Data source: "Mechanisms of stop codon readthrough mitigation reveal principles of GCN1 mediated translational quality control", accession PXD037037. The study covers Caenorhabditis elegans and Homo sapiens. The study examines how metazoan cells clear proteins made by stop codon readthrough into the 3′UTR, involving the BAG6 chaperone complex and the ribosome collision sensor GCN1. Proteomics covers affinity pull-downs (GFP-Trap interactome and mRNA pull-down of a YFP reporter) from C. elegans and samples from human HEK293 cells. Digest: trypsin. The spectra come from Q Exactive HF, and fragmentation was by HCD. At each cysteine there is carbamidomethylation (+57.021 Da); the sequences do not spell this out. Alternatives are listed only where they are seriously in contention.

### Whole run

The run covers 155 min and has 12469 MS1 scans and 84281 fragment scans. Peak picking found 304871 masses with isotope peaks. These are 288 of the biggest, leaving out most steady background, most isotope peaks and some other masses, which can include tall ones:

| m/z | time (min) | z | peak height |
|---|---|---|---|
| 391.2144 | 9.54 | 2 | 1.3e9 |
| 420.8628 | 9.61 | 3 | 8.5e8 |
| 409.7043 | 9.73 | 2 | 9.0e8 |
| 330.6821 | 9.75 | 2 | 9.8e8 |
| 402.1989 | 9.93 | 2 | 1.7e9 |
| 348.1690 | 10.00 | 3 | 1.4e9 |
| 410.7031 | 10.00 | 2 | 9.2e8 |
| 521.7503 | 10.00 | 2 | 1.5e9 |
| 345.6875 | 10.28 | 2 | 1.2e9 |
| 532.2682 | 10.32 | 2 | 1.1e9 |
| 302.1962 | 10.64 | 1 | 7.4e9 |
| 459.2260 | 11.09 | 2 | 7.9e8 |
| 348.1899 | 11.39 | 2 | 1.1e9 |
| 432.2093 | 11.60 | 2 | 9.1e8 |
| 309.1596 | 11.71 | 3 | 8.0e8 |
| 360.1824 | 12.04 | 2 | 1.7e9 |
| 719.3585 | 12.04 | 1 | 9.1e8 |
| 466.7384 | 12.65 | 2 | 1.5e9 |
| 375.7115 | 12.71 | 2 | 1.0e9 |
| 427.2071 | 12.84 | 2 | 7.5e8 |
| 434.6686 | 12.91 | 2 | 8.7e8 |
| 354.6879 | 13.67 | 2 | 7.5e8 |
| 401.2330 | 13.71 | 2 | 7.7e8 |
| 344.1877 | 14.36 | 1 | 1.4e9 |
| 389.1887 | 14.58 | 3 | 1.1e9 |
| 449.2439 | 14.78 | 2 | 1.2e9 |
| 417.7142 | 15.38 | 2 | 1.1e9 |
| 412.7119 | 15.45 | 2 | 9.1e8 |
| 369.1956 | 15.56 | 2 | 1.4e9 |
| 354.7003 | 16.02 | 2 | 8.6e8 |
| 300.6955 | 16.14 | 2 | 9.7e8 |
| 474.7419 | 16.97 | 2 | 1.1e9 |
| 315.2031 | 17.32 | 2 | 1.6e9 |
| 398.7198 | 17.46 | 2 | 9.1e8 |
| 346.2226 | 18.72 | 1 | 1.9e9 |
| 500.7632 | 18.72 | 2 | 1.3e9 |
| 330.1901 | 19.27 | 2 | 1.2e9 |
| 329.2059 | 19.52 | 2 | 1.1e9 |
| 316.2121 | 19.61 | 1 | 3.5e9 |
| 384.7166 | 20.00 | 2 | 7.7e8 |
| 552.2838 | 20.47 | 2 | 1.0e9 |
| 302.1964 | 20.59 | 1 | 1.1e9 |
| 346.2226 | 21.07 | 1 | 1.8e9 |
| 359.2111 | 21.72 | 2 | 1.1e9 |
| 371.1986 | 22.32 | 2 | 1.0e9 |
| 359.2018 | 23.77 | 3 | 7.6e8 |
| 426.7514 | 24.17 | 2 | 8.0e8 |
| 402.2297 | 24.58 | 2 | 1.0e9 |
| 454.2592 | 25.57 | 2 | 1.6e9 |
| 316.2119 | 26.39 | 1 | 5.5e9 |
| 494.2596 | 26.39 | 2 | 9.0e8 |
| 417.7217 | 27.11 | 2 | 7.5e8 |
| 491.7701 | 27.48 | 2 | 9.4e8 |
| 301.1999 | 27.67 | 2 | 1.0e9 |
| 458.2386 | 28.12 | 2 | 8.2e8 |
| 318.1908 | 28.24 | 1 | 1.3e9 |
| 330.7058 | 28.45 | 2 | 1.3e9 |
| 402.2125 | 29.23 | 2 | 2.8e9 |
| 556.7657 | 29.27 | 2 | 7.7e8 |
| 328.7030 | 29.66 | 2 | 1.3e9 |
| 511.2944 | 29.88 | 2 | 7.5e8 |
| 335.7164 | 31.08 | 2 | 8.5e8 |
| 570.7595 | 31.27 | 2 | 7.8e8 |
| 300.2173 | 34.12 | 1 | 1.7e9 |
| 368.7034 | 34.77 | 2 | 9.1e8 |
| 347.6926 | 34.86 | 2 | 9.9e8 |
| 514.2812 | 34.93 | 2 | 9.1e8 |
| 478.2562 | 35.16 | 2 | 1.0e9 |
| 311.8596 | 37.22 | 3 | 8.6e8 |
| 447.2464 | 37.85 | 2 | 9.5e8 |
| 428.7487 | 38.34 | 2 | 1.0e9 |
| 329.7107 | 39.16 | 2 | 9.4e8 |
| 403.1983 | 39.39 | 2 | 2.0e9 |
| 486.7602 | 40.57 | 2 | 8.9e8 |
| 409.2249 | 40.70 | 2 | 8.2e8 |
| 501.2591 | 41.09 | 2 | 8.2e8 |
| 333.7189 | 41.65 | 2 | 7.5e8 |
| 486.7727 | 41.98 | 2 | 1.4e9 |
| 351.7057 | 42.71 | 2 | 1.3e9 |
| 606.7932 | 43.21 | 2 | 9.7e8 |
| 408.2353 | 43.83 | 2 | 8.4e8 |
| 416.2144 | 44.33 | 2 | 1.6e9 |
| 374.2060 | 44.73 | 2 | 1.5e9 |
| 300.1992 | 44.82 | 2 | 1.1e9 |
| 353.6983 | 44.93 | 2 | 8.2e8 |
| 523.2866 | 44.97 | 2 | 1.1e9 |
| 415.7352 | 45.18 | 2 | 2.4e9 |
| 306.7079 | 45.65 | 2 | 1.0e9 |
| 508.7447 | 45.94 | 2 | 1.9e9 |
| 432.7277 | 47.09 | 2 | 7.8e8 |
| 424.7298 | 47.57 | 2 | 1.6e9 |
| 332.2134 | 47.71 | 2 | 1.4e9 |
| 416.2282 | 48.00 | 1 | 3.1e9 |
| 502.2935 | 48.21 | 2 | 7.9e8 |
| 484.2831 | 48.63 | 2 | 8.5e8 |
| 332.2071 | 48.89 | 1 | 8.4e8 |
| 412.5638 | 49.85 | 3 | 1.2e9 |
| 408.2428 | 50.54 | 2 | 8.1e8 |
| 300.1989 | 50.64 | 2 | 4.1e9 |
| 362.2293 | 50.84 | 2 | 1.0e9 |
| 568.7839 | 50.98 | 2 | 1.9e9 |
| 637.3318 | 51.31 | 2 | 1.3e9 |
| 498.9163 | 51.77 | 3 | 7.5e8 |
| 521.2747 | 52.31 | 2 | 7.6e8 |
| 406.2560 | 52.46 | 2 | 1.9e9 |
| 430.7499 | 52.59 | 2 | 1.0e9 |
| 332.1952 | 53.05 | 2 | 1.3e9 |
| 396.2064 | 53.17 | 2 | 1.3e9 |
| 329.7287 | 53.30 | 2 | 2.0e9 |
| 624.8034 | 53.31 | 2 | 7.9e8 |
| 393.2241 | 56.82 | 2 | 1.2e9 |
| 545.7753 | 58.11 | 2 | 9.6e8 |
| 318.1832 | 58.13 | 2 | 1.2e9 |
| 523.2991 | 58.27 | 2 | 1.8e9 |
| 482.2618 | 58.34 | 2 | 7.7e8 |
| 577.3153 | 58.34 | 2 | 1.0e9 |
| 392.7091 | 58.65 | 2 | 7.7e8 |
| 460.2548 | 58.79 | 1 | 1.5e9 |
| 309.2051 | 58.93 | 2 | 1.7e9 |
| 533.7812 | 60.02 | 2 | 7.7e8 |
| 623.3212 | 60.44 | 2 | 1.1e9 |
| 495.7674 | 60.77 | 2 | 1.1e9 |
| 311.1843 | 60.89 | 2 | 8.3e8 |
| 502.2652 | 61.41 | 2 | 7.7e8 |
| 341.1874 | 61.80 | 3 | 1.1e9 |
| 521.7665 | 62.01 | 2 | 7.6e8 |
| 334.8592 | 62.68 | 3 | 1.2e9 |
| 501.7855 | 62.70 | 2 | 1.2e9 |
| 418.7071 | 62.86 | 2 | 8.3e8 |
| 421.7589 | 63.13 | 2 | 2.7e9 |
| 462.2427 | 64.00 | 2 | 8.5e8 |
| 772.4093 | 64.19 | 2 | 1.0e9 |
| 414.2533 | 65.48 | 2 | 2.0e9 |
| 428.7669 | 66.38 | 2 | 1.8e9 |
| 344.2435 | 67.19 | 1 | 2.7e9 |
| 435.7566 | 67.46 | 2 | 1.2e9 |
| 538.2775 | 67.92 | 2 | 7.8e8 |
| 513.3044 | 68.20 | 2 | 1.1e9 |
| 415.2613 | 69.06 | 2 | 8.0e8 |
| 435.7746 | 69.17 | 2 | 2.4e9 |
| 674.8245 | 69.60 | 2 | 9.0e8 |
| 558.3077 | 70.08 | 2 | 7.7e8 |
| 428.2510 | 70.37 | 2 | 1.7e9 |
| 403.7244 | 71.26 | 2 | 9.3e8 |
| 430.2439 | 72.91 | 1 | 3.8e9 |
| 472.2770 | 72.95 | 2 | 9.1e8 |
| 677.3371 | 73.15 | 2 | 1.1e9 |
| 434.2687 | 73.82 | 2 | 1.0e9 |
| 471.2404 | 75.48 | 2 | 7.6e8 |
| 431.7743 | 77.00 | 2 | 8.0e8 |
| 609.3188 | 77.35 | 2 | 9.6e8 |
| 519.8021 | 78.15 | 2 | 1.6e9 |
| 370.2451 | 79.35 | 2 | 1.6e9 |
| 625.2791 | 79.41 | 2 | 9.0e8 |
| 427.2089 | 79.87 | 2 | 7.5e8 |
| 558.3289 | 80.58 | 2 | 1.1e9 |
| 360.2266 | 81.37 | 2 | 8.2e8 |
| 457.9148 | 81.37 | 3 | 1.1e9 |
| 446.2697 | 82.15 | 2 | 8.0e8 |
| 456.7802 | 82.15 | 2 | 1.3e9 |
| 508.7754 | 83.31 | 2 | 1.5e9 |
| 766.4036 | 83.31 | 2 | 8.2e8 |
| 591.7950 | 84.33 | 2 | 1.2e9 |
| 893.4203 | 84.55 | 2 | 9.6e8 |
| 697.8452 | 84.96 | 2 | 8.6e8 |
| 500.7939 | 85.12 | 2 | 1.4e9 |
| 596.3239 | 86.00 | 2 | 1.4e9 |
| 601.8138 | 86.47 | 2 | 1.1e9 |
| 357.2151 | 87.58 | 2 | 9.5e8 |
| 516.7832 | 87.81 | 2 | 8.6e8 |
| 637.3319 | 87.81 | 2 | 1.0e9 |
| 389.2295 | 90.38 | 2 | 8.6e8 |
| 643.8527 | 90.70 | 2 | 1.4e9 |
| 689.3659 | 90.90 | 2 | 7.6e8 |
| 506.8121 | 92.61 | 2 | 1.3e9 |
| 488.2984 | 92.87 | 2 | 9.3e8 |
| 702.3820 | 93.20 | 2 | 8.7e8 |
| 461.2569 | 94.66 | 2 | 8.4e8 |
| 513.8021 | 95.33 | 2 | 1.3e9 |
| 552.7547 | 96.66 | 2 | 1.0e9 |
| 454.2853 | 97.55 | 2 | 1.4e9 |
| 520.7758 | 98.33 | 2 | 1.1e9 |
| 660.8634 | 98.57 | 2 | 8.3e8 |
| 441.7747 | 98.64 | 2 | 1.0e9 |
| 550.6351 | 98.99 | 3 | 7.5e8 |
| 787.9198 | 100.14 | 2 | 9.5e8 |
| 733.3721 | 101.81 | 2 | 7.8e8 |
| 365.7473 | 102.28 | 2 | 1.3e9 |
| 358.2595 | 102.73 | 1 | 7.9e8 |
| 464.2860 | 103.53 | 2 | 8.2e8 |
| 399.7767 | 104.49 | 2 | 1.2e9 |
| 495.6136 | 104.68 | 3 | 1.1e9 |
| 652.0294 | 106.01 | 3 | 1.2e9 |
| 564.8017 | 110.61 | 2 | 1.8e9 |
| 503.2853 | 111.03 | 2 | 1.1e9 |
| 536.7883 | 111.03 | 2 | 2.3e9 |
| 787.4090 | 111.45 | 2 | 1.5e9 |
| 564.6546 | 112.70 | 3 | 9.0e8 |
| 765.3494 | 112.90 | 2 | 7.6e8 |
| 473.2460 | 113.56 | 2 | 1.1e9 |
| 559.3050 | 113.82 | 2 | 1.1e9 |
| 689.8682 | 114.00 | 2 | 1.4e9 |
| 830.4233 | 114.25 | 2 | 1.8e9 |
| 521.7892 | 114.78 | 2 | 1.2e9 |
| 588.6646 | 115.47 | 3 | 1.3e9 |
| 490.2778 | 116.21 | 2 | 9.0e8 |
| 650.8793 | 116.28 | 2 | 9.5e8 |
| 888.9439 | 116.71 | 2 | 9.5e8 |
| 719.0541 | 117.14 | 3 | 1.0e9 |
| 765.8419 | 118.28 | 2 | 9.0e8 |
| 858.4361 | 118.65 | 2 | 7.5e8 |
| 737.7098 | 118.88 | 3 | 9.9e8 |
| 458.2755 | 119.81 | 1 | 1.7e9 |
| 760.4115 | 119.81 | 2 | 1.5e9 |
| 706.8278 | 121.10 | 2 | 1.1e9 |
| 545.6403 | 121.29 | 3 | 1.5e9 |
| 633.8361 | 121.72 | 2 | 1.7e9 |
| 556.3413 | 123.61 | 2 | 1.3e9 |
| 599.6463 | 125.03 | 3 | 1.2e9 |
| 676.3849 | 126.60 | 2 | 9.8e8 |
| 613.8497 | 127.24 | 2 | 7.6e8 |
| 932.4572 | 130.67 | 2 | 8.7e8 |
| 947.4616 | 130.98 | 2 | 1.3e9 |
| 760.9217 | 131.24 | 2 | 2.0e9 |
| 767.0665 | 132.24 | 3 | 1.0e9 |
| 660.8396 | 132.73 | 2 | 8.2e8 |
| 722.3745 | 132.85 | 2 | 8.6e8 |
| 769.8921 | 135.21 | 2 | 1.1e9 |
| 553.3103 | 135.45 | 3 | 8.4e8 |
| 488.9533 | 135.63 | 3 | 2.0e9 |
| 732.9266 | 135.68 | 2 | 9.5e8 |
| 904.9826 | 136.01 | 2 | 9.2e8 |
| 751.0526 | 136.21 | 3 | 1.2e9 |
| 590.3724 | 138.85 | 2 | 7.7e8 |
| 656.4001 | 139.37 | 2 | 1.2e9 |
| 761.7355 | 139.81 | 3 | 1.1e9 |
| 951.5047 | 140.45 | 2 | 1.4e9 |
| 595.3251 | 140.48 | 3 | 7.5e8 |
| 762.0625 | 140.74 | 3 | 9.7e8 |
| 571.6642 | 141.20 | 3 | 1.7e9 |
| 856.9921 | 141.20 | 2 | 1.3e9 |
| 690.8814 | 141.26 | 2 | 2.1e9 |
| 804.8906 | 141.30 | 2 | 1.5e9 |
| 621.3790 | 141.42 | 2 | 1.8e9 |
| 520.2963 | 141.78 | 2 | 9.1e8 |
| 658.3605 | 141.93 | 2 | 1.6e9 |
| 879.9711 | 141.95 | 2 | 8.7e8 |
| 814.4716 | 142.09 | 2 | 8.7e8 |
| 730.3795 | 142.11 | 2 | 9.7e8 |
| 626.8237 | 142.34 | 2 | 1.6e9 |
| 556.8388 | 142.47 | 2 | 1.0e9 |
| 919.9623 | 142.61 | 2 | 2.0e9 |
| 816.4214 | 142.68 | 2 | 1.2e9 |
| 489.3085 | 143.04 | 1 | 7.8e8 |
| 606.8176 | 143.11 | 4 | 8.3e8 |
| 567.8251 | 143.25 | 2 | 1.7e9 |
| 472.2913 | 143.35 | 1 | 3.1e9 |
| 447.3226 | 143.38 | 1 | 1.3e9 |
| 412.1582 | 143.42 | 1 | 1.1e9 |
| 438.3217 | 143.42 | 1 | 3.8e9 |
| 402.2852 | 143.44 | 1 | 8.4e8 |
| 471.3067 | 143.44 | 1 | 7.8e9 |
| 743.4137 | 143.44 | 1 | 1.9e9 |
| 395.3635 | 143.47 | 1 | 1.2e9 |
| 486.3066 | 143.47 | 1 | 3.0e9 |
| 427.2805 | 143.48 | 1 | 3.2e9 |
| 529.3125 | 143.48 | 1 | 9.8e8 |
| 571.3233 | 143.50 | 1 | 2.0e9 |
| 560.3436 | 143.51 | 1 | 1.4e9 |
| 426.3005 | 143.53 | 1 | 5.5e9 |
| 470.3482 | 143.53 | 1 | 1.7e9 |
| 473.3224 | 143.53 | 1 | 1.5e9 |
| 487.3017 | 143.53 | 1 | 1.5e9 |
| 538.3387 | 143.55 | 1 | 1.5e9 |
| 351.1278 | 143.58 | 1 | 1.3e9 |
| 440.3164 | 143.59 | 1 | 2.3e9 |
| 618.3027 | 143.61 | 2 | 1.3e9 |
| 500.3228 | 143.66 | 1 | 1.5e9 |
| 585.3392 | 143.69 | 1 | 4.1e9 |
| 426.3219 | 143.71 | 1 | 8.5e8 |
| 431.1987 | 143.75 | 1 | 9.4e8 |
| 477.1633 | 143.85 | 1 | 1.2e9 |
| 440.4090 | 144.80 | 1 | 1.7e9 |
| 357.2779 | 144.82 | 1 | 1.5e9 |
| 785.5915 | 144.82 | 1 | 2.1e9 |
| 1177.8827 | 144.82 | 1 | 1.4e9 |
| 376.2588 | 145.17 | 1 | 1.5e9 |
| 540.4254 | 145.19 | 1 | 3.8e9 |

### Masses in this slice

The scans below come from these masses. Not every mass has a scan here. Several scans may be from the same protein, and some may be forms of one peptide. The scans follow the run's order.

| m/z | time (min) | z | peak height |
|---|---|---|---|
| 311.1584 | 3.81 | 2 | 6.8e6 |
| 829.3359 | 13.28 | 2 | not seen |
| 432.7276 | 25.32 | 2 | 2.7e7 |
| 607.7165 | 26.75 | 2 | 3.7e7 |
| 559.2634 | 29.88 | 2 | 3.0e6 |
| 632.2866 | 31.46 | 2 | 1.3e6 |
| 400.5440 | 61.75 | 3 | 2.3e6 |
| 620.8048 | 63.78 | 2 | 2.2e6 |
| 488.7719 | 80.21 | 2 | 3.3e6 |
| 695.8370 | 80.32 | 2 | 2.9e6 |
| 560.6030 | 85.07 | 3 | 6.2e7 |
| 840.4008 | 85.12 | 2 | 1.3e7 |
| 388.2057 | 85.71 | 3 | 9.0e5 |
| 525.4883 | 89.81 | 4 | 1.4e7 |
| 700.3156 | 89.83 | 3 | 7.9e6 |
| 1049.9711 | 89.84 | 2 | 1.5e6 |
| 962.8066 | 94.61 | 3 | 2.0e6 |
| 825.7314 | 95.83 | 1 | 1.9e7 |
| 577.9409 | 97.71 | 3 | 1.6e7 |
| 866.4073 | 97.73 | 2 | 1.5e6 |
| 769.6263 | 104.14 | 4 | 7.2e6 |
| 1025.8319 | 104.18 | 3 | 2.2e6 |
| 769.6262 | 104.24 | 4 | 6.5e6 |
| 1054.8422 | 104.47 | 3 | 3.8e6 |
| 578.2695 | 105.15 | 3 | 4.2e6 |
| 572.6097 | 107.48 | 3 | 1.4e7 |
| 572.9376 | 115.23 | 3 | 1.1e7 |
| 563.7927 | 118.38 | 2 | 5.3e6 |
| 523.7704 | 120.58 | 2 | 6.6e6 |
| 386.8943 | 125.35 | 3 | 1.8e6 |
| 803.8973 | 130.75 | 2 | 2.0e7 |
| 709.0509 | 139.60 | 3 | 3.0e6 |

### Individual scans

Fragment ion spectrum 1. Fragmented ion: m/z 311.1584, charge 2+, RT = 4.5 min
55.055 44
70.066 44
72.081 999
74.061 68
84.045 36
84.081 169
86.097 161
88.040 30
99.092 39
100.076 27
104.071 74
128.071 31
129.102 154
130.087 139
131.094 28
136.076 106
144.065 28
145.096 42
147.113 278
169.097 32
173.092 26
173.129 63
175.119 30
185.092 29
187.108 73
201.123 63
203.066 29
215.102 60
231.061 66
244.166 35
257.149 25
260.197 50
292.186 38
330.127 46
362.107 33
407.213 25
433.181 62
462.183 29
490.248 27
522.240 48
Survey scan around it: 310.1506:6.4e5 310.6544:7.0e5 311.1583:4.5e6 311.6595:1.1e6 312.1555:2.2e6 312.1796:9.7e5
Candidate sequences: none found

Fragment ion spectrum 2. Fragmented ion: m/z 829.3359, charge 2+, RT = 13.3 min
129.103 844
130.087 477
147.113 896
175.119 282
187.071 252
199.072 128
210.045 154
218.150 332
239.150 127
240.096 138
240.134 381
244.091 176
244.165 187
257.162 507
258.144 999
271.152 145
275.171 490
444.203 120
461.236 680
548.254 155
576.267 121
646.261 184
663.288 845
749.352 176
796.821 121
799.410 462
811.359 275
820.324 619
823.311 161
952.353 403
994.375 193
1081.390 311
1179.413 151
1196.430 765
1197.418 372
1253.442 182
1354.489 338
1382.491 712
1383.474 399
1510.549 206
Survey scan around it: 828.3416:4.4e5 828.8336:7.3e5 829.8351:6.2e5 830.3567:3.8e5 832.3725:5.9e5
Candidate sequences:
- RNYNDCEEDGEQK via the M+1 peak 99%
Assigned peaks: 129.103 y(1)-H2O | 130.087 y(1)-NH3 | 147.113 y(1) | 187.071 internal-GE | 257.162 y(2)-H2O | 258.144 y(2)-NH3 | 271.152 b(2) | 275.171 y(2) | 444.203 y(4)-NH3 | 461.236 y(4) | 548.254 b(4) | 576.267 y(5) | 646.261 b(5)-NH3 | 663.288 b(5) | 820.324 prec-NH3^2 | 823.311 b(6) | 952.353 b(7) | 994.375 y(8) | 1081.390 b(8) | 1179.413 b(9)-NH3 | 1196.430 b(9) | 1253.442 b(10) | 1354.489 a(11) | 1382.491 b(11) | 1510.549 b(12)

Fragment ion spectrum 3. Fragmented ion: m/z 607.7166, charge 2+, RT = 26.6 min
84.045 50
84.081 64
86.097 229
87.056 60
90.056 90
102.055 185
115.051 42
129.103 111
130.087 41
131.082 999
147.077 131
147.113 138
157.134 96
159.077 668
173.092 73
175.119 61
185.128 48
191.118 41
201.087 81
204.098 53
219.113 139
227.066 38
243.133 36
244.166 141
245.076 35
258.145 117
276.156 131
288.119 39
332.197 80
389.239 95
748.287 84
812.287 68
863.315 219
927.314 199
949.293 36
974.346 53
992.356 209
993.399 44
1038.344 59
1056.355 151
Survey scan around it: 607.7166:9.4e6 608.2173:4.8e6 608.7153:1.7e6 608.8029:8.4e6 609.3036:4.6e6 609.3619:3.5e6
Candidate sequences: not identified

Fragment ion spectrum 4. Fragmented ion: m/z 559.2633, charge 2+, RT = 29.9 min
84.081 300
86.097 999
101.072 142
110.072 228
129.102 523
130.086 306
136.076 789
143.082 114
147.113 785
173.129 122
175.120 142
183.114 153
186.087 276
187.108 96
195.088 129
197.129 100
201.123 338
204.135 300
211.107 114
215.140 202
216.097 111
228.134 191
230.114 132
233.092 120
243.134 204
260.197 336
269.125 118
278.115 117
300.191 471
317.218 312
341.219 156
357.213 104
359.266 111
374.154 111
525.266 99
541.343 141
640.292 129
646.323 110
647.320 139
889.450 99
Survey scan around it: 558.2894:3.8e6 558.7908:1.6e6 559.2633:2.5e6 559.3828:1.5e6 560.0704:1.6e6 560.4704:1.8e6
Candidate sequences:
- YNTVDSQYK 98%
Assigned peaks: 84.081 immonium K-NH3 | 101.072 immonium Q | 129.102 y(1)-H2O | 130.086 y(1)-NH3 | 136.076 immonium Y | 147.113 y(1) | 278.115 b(2) | 525.266 y(4) | 640.292 y(5)

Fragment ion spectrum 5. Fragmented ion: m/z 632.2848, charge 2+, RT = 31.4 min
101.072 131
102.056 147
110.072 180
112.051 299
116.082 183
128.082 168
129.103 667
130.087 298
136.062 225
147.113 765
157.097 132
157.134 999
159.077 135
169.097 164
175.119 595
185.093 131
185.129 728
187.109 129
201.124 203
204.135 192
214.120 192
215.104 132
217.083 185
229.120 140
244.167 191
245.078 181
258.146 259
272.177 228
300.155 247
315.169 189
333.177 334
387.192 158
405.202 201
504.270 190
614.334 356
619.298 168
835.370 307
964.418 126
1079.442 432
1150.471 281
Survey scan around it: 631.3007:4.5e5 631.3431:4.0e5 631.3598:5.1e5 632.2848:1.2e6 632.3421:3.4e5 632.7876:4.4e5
Candidate sequences:
- LADESEDVEEK 99%
Assigned peaks: 102.056 immonium E | 129.103 y(1)-H2O | 130.087 y(1)-NH3 | 147.113 y(1) | 157.134 a(2) | 185.129 b(2) | 187.109 internal-DV-CO | 201.124 internal-VE-CO | 215.104 internal-DV | 217.083 internal-ES | 229.120 internal-VE | 245.078 internal-DE | 258.146 y(2)-H2O | 300.155 b(3) | 387.192 y(3)-H2O | 405.202 y(3) | 504.270 y(4) | 619.298 y(5) | 835.370 y(7) | 964.418 y(8) | 1079.442 y(9) | 1150.471 y(10)

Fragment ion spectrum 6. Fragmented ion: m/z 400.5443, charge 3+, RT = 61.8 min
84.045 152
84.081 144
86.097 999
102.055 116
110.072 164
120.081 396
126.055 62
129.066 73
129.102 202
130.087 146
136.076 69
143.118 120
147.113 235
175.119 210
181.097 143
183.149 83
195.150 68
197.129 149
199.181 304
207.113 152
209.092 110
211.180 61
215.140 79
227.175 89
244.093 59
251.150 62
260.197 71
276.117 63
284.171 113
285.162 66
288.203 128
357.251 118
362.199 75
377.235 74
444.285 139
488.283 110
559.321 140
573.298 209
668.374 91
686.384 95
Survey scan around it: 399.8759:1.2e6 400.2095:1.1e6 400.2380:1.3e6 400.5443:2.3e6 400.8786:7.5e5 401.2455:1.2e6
Candidate sequences:
- EISFGPHSVAR 90%
Assigned peaks: 84.045 immonium E-H2O | 86.097 immonium L/I | 102.055 a(1) | 110.072 immonium H | 120.081 immonium F | 175.119 y(1) | 215.140 a(2) | 285.162 y(5)^2 | 362.199 y(7)^2

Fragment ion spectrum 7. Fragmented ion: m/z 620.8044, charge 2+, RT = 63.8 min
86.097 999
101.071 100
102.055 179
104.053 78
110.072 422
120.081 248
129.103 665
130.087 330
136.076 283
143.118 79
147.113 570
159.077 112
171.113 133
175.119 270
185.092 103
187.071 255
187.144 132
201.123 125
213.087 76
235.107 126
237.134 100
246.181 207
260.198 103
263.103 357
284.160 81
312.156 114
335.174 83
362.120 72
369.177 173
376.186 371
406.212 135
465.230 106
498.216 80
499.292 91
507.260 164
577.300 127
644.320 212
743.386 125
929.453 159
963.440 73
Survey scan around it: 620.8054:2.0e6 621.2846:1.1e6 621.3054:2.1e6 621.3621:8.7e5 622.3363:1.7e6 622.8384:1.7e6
Candidate sequences:
- [Gln->pyro-Glu]-QSIGEVHTAGMK 99%
Assigned peaks: 86.097 immonium L/I | 101.071 immonium Q | 102.055 immonium E | 104.053 immonium M | 110.072 immonium H | 129.103 y(1)-H2O | 130.087 y(1)-NH3 | 143.118 internal-IG-CO | 147.113 y(1) | 159.077 internal-GE-CO | 171.113 internal-IG | 187.071 internal-GE | 201.123 internal-SI | 237.134 internal-VH | 284.160 a(3) | 312.156 b(3) | 335.174 y(3) | 369.177 b(4) | 406.212 y(4) | 465.230 y(9)^2 | 498.216 b(5) | 507.260 y(5) | 644.320 y(6) | 743.386 y(7) | 929.453 y(9)

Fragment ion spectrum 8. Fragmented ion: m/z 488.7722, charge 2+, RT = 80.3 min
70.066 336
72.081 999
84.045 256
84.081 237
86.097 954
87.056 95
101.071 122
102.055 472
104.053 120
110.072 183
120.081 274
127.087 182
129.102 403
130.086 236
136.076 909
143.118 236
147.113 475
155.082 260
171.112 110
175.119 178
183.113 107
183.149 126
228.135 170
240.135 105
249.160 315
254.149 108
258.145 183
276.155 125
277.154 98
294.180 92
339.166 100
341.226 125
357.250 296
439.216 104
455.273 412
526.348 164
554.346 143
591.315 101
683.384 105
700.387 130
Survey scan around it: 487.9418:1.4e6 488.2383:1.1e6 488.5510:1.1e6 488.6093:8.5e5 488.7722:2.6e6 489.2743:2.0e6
Candidate sequences:
- LYEVDPIK 75%
- other 25%
Assigned peaks: 70.066 immonium P | 72.081 immonium V | 84.045 immonium E-H2O | 84.081 immonium K-NH3 | 86.097 immonium L/I | 102.055 immonium E | 129.102 y(1)-H2O | 130.086 y(1)-NH3 | 136.076 immonium Y | 147.113 y(1) | 249.160 a(2) | 277.154 b(2) | 357.250 y(3) | 700.387 y(6)

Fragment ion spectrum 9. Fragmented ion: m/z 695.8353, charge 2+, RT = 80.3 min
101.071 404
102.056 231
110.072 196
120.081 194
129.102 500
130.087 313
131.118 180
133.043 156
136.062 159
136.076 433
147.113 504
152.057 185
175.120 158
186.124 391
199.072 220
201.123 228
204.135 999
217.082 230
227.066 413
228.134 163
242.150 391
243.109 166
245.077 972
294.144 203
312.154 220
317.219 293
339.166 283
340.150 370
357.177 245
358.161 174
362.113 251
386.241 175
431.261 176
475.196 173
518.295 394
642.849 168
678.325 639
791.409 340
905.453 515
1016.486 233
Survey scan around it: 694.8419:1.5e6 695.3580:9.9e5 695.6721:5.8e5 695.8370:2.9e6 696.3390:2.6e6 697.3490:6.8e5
Candidate sequences:
- EDLQNLCSNIGK 99%
Assigned peaks: 101.071 immonium Q | 102.056 a(1) | 129.102 y(1)-H2O | 130.087 y(1)-NH3 | 133.043 immonium C(cam) | 147.113 y(1) | 186.124 y(2)-H2O | 204.135 y(2) | 217.082 a(2) | 227.066 b(2)-H2O | 228.134 internal-NL | 242.150 internal-LQ | 243.109 internal-QN | 245.077 b(2) | 317.219 y(3) | 340.150 b(3)-H2O | 357.177 internal-DLQ | 358.161 b(3) | 362.113 internal-CSN | 431.261 y(4) | 475.196 internal-NLCS | 518.295 y(5) | 678.325 y(6) | 791.409 y(7) | 905.453 y(8) | 1016.486 y(9)-NH3

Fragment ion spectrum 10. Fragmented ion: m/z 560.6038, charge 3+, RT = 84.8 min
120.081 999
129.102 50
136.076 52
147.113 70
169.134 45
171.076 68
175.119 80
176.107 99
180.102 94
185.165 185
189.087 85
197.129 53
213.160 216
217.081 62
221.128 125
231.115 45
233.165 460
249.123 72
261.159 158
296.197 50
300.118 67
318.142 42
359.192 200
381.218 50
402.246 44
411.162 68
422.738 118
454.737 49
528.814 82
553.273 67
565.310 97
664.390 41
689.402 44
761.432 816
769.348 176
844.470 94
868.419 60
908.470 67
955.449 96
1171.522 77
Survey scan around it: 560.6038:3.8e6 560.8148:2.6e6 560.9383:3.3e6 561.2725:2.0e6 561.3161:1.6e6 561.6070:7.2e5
Candidate sequences:
- FLFTSESVSEGHPDK 99%
Assigned peaks: 120.081 immonium F | 129.102 y(1)-H2O | 147.113 y(1) | 171.076 internal-TS-H2O | 180.102 y(3)^2 | 189.087 internal-TS | 217.081 internal-SE | 221.128 internal-FT-CO | 231.115 internal-FT-H2O | 233.165 a(2) | 249.123 internal-FT | 261.159 b(2) | 359.192 y(3) | 411.162 internal-SEGH | 553.273 y(5) | 769.348 y(7) | 868.419 y(8) | 955.449 y(9) | 1171.522 y(11)
Likely co-fragmented peptide: VLM[Oxidation]PVYLNR, charge 2, m/z 560.81; its peaks: 175.119 y(1) | 213.160 b(2) | 402.246 y(3) | 565.310 y(4) | 761.432 y(6) | 908.470 y(7)

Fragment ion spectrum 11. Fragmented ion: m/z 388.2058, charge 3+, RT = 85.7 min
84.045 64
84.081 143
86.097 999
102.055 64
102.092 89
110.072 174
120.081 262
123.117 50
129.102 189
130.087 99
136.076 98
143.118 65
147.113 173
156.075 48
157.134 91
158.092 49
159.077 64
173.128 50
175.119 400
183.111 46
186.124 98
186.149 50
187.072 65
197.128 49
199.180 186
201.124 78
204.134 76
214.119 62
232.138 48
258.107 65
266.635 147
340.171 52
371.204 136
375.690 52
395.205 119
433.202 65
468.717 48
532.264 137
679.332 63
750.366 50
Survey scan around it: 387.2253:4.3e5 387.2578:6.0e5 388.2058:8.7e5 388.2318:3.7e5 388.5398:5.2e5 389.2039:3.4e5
Candidate sequences:
- LLADAFHYGR 99%
Assigned peaks: 86.097 immonium L/I | 110.072 immonium H | 120.081 immonium F | 136.076 immonium Y | 158.092 y(1)-NH3 | 159.077 internal-AD-CO | 175.119 y(1) | 187.072 internal-AD | 199.180 a(2) | 232.138 y(2) | 258.107 internal-ADA | 266.635 y(4)^2 | 340.171 y(5)^2 | 375.690 y(6)^2 | 395.205 y(3) | 433.202 y(7)^2 | 468.717 y(8)^2 | 532.264 y(4) | 679.332 y(5) | 750.366 y(6)

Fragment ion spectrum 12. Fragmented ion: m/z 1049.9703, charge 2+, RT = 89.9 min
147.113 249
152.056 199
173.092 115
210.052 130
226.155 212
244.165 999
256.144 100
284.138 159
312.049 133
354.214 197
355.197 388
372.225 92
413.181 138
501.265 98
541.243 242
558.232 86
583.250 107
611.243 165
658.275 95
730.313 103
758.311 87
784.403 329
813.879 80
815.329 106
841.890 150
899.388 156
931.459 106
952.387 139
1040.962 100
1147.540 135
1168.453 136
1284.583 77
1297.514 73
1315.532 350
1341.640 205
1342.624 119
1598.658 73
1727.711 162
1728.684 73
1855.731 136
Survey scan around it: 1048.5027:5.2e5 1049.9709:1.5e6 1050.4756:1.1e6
Candidate sequences:
- TAEN[Deamidated]GHFGHSEFPWEQPK 95%
Assigned peaks: 147.113 y(1) | 173.092 b(2) | 226.155 y(2)-H2O | 244.165 y(2) | 256.144 internal-PW-CO | 284.138 internal-PW | 354.214 y(3)-H2O | 355.197 y(3)-NH3 | 372.225 y(3) | 413.181 internal-PWE | 501.265 y(4) | 541.243 internal-PWEQ | 583.250 a(6) | 611.243 b(6) | 658.275 b(12)^2 | 730.313 a(7) | 758.311 b(7) | 784.403 y(6) | 815.329 b(8) | 841.890 y(14)^2 | 899.388 y(15)^2 | 931.459 y(7) | 952.387 b(9) | 1040.962 prec-H2O^2 | 1147.540 y(9) | 1168.453 b(11) | 1284.583 y(10) | 1297.514 b(12)-H2O | 1315.532 b(12) | 1341.640 y(11) | 1598.658 b(14) | 1727.711 b(15)

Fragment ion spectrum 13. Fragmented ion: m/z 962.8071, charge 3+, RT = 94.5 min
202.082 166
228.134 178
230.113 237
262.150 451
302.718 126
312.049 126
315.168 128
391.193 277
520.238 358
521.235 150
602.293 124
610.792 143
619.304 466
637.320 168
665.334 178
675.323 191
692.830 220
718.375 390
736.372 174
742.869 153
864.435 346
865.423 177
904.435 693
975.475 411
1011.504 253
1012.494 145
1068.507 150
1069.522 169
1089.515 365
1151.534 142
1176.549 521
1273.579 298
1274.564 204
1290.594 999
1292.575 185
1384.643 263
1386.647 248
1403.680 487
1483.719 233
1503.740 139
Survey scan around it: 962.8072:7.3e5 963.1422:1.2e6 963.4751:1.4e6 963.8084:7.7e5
Candidate sequences:
- VSQAAAHAQFGSTQVINSNAGEVVEESR 99%
Assigned peaks: 202.082 internal-NS | 228.134 internal-QV | 230.113 internal-TQ | 262.150 y(2) | 315.168 b(3) | 391.193 y(3) | 520.238 y(4) | 619.304 y(5) | 665.334 b(7) | 692.830 b(14)^2 | 718.375 y(6) | 736.372 b(8) | 742.869 y(14)-H2O^2 | 864.435 b(9) | 904.435 y(8) | 975.475 y(9) | 1011.504 b(10) | 1068.507 b(11) | 1089.515 y(10) | 1176.549 y(11) | 1273.579 y(12)-NH3 | 1290.594 y(12) | 1384.643 b(14) | 1386.647 y(13)-NH3 | 1403.680 y(13) | 1483.719 b(15)

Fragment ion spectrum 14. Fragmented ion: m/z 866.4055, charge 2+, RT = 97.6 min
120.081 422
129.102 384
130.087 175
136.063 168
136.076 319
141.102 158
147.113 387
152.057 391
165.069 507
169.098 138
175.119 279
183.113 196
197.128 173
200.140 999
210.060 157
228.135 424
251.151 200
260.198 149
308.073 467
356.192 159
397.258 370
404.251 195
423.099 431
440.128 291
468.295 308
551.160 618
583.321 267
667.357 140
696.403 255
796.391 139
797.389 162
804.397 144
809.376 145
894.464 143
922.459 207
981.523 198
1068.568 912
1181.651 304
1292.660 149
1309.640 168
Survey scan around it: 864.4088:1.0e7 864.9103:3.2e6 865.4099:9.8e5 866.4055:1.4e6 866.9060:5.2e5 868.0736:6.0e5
Candidate sequences:
- M[Oxidation]CDQISDAVLDAHLK 99%
Assigned peaks: 129.102 y(1)-H2O | 130.087 y(1)-NH3 | 147.113 y(1) | 251.151 internal-HL | 260.198 y(2) | 308.073 b(2) | 397.258 y(3) | 423.099 b(3) | 468.295 y(4) | 551.160 b(4) | 583.321 y(5) | 696.403 y(6) | 1068.568 y(10) | 1181.651 y(11)

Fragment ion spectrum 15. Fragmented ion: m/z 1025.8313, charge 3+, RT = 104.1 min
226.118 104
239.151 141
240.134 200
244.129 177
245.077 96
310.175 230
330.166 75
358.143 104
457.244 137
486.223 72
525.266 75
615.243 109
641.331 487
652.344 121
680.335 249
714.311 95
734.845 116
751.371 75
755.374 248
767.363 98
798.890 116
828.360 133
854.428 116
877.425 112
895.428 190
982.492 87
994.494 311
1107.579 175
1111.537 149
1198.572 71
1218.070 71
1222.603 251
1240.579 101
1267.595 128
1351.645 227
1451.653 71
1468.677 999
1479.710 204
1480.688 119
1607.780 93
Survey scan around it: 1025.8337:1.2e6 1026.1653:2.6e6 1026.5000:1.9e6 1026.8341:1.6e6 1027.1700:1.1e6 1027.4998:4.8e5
Candidate sequences:
- AATLDAHSQVLDEQKPMEEQVNPSFYK 99%
Assigned peaks: 226.118 b(3)-H2O | 244.129 b(3) | 245.077 internal-DE | 310.175 y(2) | 330.166 internal-TLD | 358.143 internal-PME | 457.244 y(3) | 525.266 b(6)-H2O | 615.243 internal-PMEEQ | 641.331 y(5) | 652.344 a(7) | 680.335 b(7) | 714.311 internal-PMEEQV | 734.845 y(12)^2 | 755.374 y(6) | 767.363 b(8) | 798.890 y(13)^2 | 854.428 y(7) | 877.425 b(9)-H2O | 895.428 b(9) | 982.492 y(8) | 994.494 b(10) | 1107.579 b(11) | 1111.537 y(9) | 1198.572 y(20)^2 | 1218.070 b(22)^2 | 1222.603 b(12) | 1240.579 y(10) | 1351.645 b(13) | 1451.653 y(12)-NH3 | 1468.677 y(12) | 1479.710 b(14) | 1607.780 b(15)

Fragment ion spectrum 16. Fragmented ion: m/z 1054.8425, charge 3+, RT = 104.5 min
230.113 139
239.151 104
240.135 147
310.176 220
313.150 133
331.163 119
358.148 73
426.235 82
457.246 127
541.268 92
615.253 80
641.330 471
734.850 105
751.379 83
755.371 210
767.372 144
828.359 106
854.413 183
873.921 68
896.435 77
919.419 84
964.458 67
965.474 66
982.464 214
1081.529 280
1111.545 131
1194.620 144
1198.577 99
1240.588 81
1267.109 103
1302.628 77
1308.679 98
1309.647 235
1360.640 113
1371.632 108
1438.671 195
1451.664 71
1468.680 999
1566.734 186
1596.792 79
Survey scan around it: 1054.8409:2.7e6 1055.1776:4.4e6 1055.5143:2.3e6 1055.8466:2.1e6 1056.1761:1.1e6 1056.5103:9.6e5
Compared with scan 15, the neutral mass is about 87.03 Da heavier. Shared peaks include that scan's y(3), y(5), y(6), y(9), y(10), y(12), y(12)^2 and y(20)^2. Shifted by that mass: that scan's b(3) to 331.163 (b(4) here), b(7) to 767.372 (b(8) here), b(8) to 854.413 (b(9) here), b(9) to 982.464 (b(10) here), b(10) to 1081.529 (b(11) here).
Candidate sequences:
- SAATLDAHSQVLDEQKPMEEQVNPSFYK 99%
Assigned peaks: 230.113 b(3) | 310.176 y(2) | 313.150 b(4)-H2O | 331.163 b(4) | 426.235 b(5)-H2O | 457.246 y(3) | 541.268 b(11)^2 | 641.330 y(5) | 734.850 y(12)^2 | 755.371 y(6) | 767.372 b(8) | 854.413 b(9) | 896.435 b(17)^2 | 964.458 b(10)-H2O | 965.474 y(8)-NH3 | 982.464 b(10) | 1081.529 b(11) | 1111.545 y(9) | 1194.620 b(12) | 1198.577 y(20)^2 | 1240.588 y(10) | 1267.109 y(21)^2 | 1302.628 y(22)^2 | 1309.647 b(13) | 1371.632 y(11) | 1438.671 b(14) | 1451.664 y(12)-NH3 | 1468.680 y(12) | 1566.734 b(15) | 1596.792 y(13)

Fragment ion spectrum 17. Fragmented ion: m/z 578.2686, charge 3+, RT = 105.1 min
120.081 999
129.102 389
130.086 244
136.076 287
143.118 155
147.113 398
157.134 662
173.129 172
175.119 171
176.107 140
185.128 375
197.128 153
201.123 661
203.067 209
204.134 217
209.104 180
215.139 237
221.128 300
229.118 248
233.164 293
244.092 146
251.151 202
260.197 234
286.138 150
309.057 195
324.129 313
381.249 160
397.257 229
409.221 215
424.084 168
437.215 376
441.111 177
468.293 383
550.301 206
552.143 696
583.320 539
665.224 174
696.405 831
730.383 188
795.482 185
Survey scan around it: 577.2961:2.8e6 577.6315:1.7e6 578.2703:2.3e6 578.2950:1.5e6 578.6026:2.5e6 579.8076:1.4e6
Against scan 14, the neutral mass is about 0.99 Da heavier. Recurring here: that scan's y(1), y(2), y(3), y(4), y(5) and y(6). Moved by the same mass: that scan's b(4) to 552.143.
Candidate sequences:
- M[Oxidation]CDQ[Deamidated]ISDAVLDAHLK 85%
- other 15%
Assigned peaks: 129.102 y(1)-H2O | 130.086 y(1)-NH3 | 147.113 y(1) | 260.197 y(2) | 286.138 internal-DAV | 324.129 internal-DAH | 397.257 y(3) | 437.215 internal-LDAH | 468.293 y(4) | 552.143 b(4) | 583.320 y(5) | 665.224 b(5) | 696.405 y(6)

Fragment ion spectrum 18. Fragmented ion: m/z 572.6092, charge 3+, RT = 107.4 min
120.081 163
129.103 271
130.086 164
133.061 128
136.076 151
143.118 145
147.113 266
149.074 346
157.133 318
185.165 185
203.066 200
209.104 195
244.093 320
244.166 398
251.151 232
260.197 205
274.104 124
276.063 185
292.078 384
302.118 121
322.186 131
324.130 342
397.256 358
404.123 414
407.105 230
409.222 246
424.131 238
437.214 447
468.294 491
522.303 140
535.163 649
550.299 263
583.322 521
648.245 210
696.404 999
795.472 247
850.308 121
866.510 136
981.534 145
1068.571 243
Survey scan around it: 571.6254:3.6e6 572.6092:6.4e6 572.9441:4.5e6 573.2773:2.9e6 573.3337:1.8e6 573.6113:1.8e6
Compared with scan 14, this peptide measures about 15.99 Da lighter. The peaks in common include scan 14's y(1), y(2), y(3), y(4), y(5), y(6) and y(10). Shifted by that mass: scan 14's b(2) to 292.078, b(3) to 407.105, b(4) to 535.163.
Candidate sequences:
- MCDQISDAVLDAHLK 99%
Assigned peaks: 129.103 y(1)-H2O | 130.086 y(1)-NH3 | 147.113 y(1) | 203.066 internal-SD | 209.104 internal-AH | 244.093 internal-DQ | 251.151 internal-HL | 260.197 y(2) | 274.104 internal-SDA | 276.063 internal-CD | 292.078 b(2) | 322.186 internal-AHL | 324.130 internal-DAH | 397.256 y(3) | 404.123 internal-CDQ | 407.105 b(3) | 437.214 internal-LDAH | 468.294 y(4) | 535.163 b(4) | 583.322 y(5) | 648.245 b(5) | 696.404 y(6) | 795.472 y(7) | 850.308 b(7) | 866.510 y(8) | 981.534 y(9) | 1068.571 y(10)

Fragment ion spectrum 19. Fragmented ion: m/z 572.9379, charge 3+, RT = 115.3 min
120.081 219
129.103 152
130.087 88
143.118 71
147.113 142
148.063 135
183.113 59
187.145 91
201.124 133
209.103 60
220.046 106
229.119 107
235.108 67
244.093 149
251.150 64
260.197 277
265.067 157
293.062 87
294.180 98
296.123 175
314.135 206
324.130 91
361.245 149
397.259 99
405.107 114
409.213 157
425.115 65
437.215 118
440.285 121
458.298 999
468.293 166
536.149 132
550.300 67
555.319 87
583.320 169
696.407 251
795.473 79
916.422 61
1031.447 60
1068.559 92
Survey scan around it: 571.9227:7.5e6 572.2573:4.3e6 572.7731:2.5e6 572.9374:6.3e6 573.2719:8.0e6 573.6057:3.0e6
Against scan 18, this peptide measures about 0.99 Da heavier. The peaks in common include that scan's y(1), y(2), y(3), y(4), y(5), y(6) and y(7). Shifted by that mass: that scan's b(4) to 536.149.
Candidate sequences:
- MCDQ[Deamidated]ISDAVLDAHLK 70%
- other 30%
Assigned peaks: 129.103 y(1)-H2O | 130.087 y(1)-NH3 | 147.113 y(1) | 260.197 y(2) | 324.130 internal-DAH | 397.259 y(3) | 405.107 internal-CDQ[Deamidated] | 437.215 internal-LDAH | 468.293 y(4) | 536.149 b(4) | 583.320 y(5) | 696.407 y(6) | 795.473 y(7)

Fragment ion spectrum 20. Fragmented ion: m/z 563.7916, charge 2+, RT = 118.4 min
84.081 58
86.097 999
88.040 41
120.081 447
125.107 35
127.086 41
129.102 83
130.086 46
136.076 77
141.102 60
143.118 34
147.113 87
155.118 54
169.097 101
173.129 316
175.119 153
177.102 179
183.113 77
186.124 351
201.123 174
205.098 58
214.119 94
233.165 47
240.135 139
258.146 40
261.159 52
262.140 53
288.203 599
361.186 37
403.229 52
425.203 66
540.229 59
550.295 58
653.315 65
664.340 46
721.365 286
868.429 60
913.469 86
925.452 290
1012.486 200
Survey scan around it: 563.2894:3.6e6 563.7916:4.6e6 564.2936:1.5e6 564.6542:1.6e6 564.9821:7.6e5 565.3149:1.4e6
Candidate sequences:
- NVFLLDYDK 99%
Assigned peaks: 84.081 immonium K-NH3 | 86.097 immonium L/I | 88.040 immonium D | 120.081 immonium F | 129.102 y(1)-H2O | 130.086 y(1)-NH3 | 136.076 immonium Y | 147.113 y(1) | 186.124 a(2) | 214.119 b(2) | 233.165 internal-FL-CO | 261.159 internal-FL | 262.140 y(2) | 361.186 b(3) | 425.203 y(3) | 540.229 y(4) | 653.315 y(5) | 913.469 y(7)

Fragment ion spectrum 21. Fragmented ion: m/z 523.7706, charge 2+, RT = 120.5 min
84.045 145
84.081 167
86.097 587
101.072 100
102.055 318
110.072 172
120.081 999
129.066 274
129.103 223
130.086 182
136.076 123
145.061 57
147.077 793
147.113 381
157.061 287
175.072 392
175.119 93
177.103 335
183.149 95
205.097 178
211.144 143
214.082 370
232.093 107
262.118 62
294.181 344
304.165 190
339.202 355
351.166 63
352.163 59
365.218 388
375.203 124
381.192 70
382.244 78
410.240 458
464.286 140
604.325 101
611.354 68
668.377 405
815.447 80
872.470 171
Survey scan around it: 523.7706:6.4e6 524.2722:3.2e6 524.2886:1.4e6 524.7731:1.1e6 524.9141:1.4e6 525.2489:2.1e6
Candidate sequences:
- SSGFGFVAFK 99%
Assigned peaks: 84.081 immonium K-NH3 | 120.081 immonium F | 129.103 y(1)-H2O | 130.086 y(1)-NH3 | 145.061 internal-SG | 147.077 a(2) | 147.113 y(1) | 157.061 b(2)-H2O | 175.072 b(2) | 177.103 internal-GF-CO | 205.097 internal-GF | 214.082 b(3)-H2O | 232.093 b(3) | 262.118 internal-GFG | 294.181 y(2) | 304.165 internal-GFV | 365.218 y(3) | 375.203 internal-GFVA | 464.286 y(4) | 611.354 y(5) | 668.377 y(6) | 815.447 y(7) | 872.470 y(8)

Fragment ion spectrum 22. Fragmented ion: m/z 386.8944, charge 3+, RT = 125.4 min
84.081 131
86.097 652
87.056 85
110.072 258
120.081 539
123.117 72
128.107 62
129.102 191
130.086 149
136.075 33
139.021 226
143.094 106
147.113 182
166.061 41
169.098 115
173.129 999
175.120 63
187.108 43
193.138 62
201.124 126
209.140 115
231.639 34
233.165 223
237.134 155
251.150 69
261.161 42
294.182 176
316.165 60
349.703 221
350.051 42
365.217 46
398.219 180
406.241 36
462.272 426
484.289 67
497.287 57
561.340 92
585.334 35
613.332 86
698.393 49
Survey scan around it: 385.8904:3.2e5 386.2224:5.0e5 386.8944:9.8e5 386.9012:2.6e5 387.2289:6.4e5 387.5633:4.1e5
Candidate sequences:
- SLFIHVPAFK 99%
Assigned peaks: 84.081 immonium K-NH3 | 86.097 immonium L/I | 110.072 immonium H | 120.081 immonium F | 129.102 y(1)-H2O | 130.086 y(1)-NH3 | 147.113 y(1) | 169.098 internal-PA | 173.129 a(2) | 201.124 b(2) | 209.140 internal-HV-CO | 231.639 y(4)^2 | 233.165 internal-LF-CO | 237.134 internal-HV | 251.150 internal-IH | 261.161 internal-LF | 294.182 y(2) | 316.165 internal-PAF | 349.703 y(6)^2 | 365.217 y(3) | 398.219 internal-FIH | 406.241 y(7)^2 | 462.272 y(4) | 497.287 internal-FIHV | 561.340 y(5) | 698.393 y(6)

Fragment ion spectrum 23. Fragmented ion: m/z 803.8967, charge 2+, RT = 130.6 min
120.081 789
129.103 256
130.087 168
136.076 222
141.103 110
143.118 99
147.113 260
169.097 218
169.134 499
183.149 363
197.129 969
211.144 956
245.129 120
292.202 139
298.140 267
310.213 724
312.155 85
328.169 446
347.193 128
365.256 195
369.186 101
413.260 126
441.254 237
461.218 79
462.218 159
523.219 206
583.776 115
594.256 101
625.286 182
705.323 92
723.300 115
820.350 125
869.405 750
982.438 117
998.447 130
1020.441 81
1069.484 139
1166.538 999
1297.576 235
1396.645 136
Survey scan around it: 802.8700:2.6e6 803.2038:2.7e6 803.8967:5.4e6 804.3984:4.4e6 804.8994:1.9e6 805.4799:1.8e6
Candidate sequences:
- LPVMPAEPFYDAEK 99%
Assigned peaks: 120.081 immonium F | 129.103 y(1)-H2O | 130.087 y(1)-NH3 | 136.076 immonium Y | 141.103 internal-PA-CO | 147.113 y(1) | 169.097 internal-PA | 169.134 internal-PV-CO | 183.149 a(2) | 197.129 internal-PV | 211.144 b(2) | 245.129 internal-PF | 292.202 b(3)-H2O | 298.140 internal-PAE | 310.213 b(3) | 328.169 internal-PVM | 347.193 y(3) | 413.260 a(4) | 441.254 b(4) | 462.218 y(4) | 523.219 internal-PFYD | 583.776 y(10)^2 | 594.256 internal-PFYDA | 625.286 y(5) | 705.323 internal-PAEPFY | 723.300 internal-PFYDAE | 869.405 y(7) | 998.447 y(8) | 1069.484 y(9) | 1166.538 y(10) | 1297.576 y(11) | 1396.645 y(12)

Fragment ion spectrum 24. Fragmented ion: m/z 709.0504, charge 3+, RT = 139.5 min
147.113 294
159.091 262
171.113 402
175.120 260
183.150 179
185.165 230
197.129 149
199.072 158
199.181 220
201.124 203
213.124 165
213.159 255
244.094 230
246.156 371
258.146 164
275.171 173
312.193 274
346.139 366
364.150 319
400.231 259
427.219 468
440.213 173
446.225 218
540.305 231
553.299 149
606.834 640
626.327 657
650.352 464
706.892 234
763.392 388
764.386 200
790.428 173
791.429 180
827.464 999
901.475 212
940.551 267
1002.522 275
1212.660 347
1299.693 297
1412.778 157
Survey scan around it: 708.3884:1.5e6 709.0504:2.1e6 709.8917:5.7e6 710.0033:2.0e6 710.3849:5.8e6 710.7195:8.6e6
Candidate sequences:
- AVENWIISPLTGERIPSDK 90%
Assigned peaks: 147.113 y(1) | 159.091 immonium W | 171.113 b(2) | 312.193 internal-PLT | 446.225 y(4) | 606.834 y(11)^2 | 650.352 y(12)^2 | 706.892 y(13)^2 | 901.475 y(8) | 1002.522 y(9) | 1212.660 y(11) | 1299.693 y(12) | 1412.778 y(13)

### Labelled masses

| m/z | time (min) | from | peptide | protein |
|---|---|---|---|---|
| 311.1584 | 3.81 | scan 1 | no label | - |
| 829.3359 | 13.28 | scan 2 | RNYNDCEEDGEQK via the M+1 peak | rbm-28 |
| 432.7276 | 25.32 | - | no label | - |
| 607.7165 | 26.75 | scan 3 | no label | - |
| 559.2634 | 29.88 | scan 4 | YNTVDSQYK | prp-21 |
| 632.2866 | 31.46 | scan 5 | LADESEDVEEK | Serine-rich adhesin for platelets (A0A5E4LZG5) |
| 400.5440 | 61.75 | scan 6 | EISFGPHSVAR | Serine-rich adhesin for platelets (A0A5E4LZG5) |
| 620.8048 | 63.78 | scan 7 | [Gln->pyro-Glu]-QSIGEVHTAGMK | rbm-28 |
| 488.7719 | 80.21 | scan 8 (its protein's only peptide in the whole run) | LYEVDPIK (uncertain) | ttr-31, if the peptide is right (rests on one peptide) |
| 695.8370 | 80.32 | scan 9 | EDLQNLCSNIGK | rbm-28 |
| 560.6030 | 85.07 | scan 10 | FLFTSESVSEGHPDK | sams-1 (or a close relative) |
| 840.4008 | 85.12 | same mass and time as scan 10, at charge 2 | FLFTSESVSEGHPDK | sams-1 (or a close relative) |
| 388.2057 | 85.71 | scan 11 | LLADAFHYGR | sqv-5 |
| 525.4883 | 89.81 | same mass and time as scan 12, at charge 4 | TAEN[Deamidated]GHFGHSEFPWEQPK | sams-1 |
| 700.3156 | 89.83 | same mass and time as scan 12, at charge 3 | TAEN[Deamidated]GHFGHSEFPWEQPK | sams-1 |
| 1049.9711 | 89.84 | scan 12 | TAEN[Deamidated]GHFGHSEFPWEQPK | sams-1 |
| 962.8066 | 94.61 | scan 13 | VSQAAAHAQFGSTQVINSNAGEVVEESR | csnk-1 |
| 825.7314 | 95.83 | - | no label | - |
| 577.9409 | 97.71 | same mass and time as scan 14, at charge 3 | M[Oxidation]CDQISDAVLDAHLK | sams-1 |
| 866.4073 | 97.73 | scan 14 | M[Oxidation]CDQISDAVLDAHLK | sams-1 |
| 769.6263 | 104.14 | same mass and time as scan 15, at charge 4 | AATLDAHSQVLDEQKPMEEQVNPSFYK | gdh-1 |
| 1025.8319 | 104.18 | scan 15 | AATLDAHSQVLDEQKPMEEQVNPSFYK | gdh-1 |
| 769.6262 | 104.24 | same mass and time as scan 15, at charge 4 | AATLDAHSQVLDEQKPMEEQVNPSFYK | gdh-1 |
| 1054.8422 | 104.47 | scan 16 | SAATLDAHSQVLDEQKPMEEQVNPSFYK | gdh-1 |
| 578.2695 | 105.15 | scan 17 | M[Oxidation]CDQ[Deamidated]ISDAVLDAHLK | sams-1 |
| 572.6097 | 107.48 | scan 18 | MCDQISDAVLDAHLK | sams-1 |
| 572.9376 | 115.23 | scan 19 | MCDQ[Deamidated]ISDAVLDAHLK (uncertain) | sams-1, if the peptide is right |
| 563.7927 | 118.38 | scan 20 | NVFLLDYDK | CTCHY-type domain-containing protein (O62214) |
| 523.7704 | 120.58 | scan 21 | SSGFGFVAFK | rbm-28 |
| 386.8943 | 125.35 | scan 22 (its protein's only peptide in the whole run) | SLFIHVPAFK | Pyroglutamyl-peptidase 1 (P90933) (rests on one peptide) |
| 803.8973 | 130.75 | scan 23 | LPVMPAEPFYDAEK | mrpl-16 |
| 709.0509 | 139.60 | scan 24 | AVENWIISPLTGERIPSDK | prp-21 |

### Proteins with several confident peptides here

- Scans 2, 7, 9 and 21: 4 peptides of RRM domain-containing protein (rbm-28, O62325). These scans cover residues 38-50, 109-120, 461-470 and 537-548 of its 608 residues.
- Scans 4 and 24: 2 peptides of Pre-RNA processing 21 (prp-21, G5ECL3). These scans cover residues 344-362 and 369-377 of its 655 residues.
- Scans 5 and 6: 2 peptides of Serine-rich adhesin for platelets (CELE_H11E01.3, A0A5E4LZG5). These scans cover residues 192-202 and 423-433 of its 1518 residues.
- Scans 10, 12, 14, 17 and 18: 3 peptides of Probable S-adenosylmethionine synthase 1 (sams-1, O17680). These scans cover residues 5-34 and 361-378 of its 403 residues. 1 of the peptides could also come from a close relative. Scan 19 may belong here too.
- Scans 15 and 16: 2 peptides of Glutamate dehydrogenase (gdh-1, Q23621). These scans cover residues 18-45 of its 536 residues.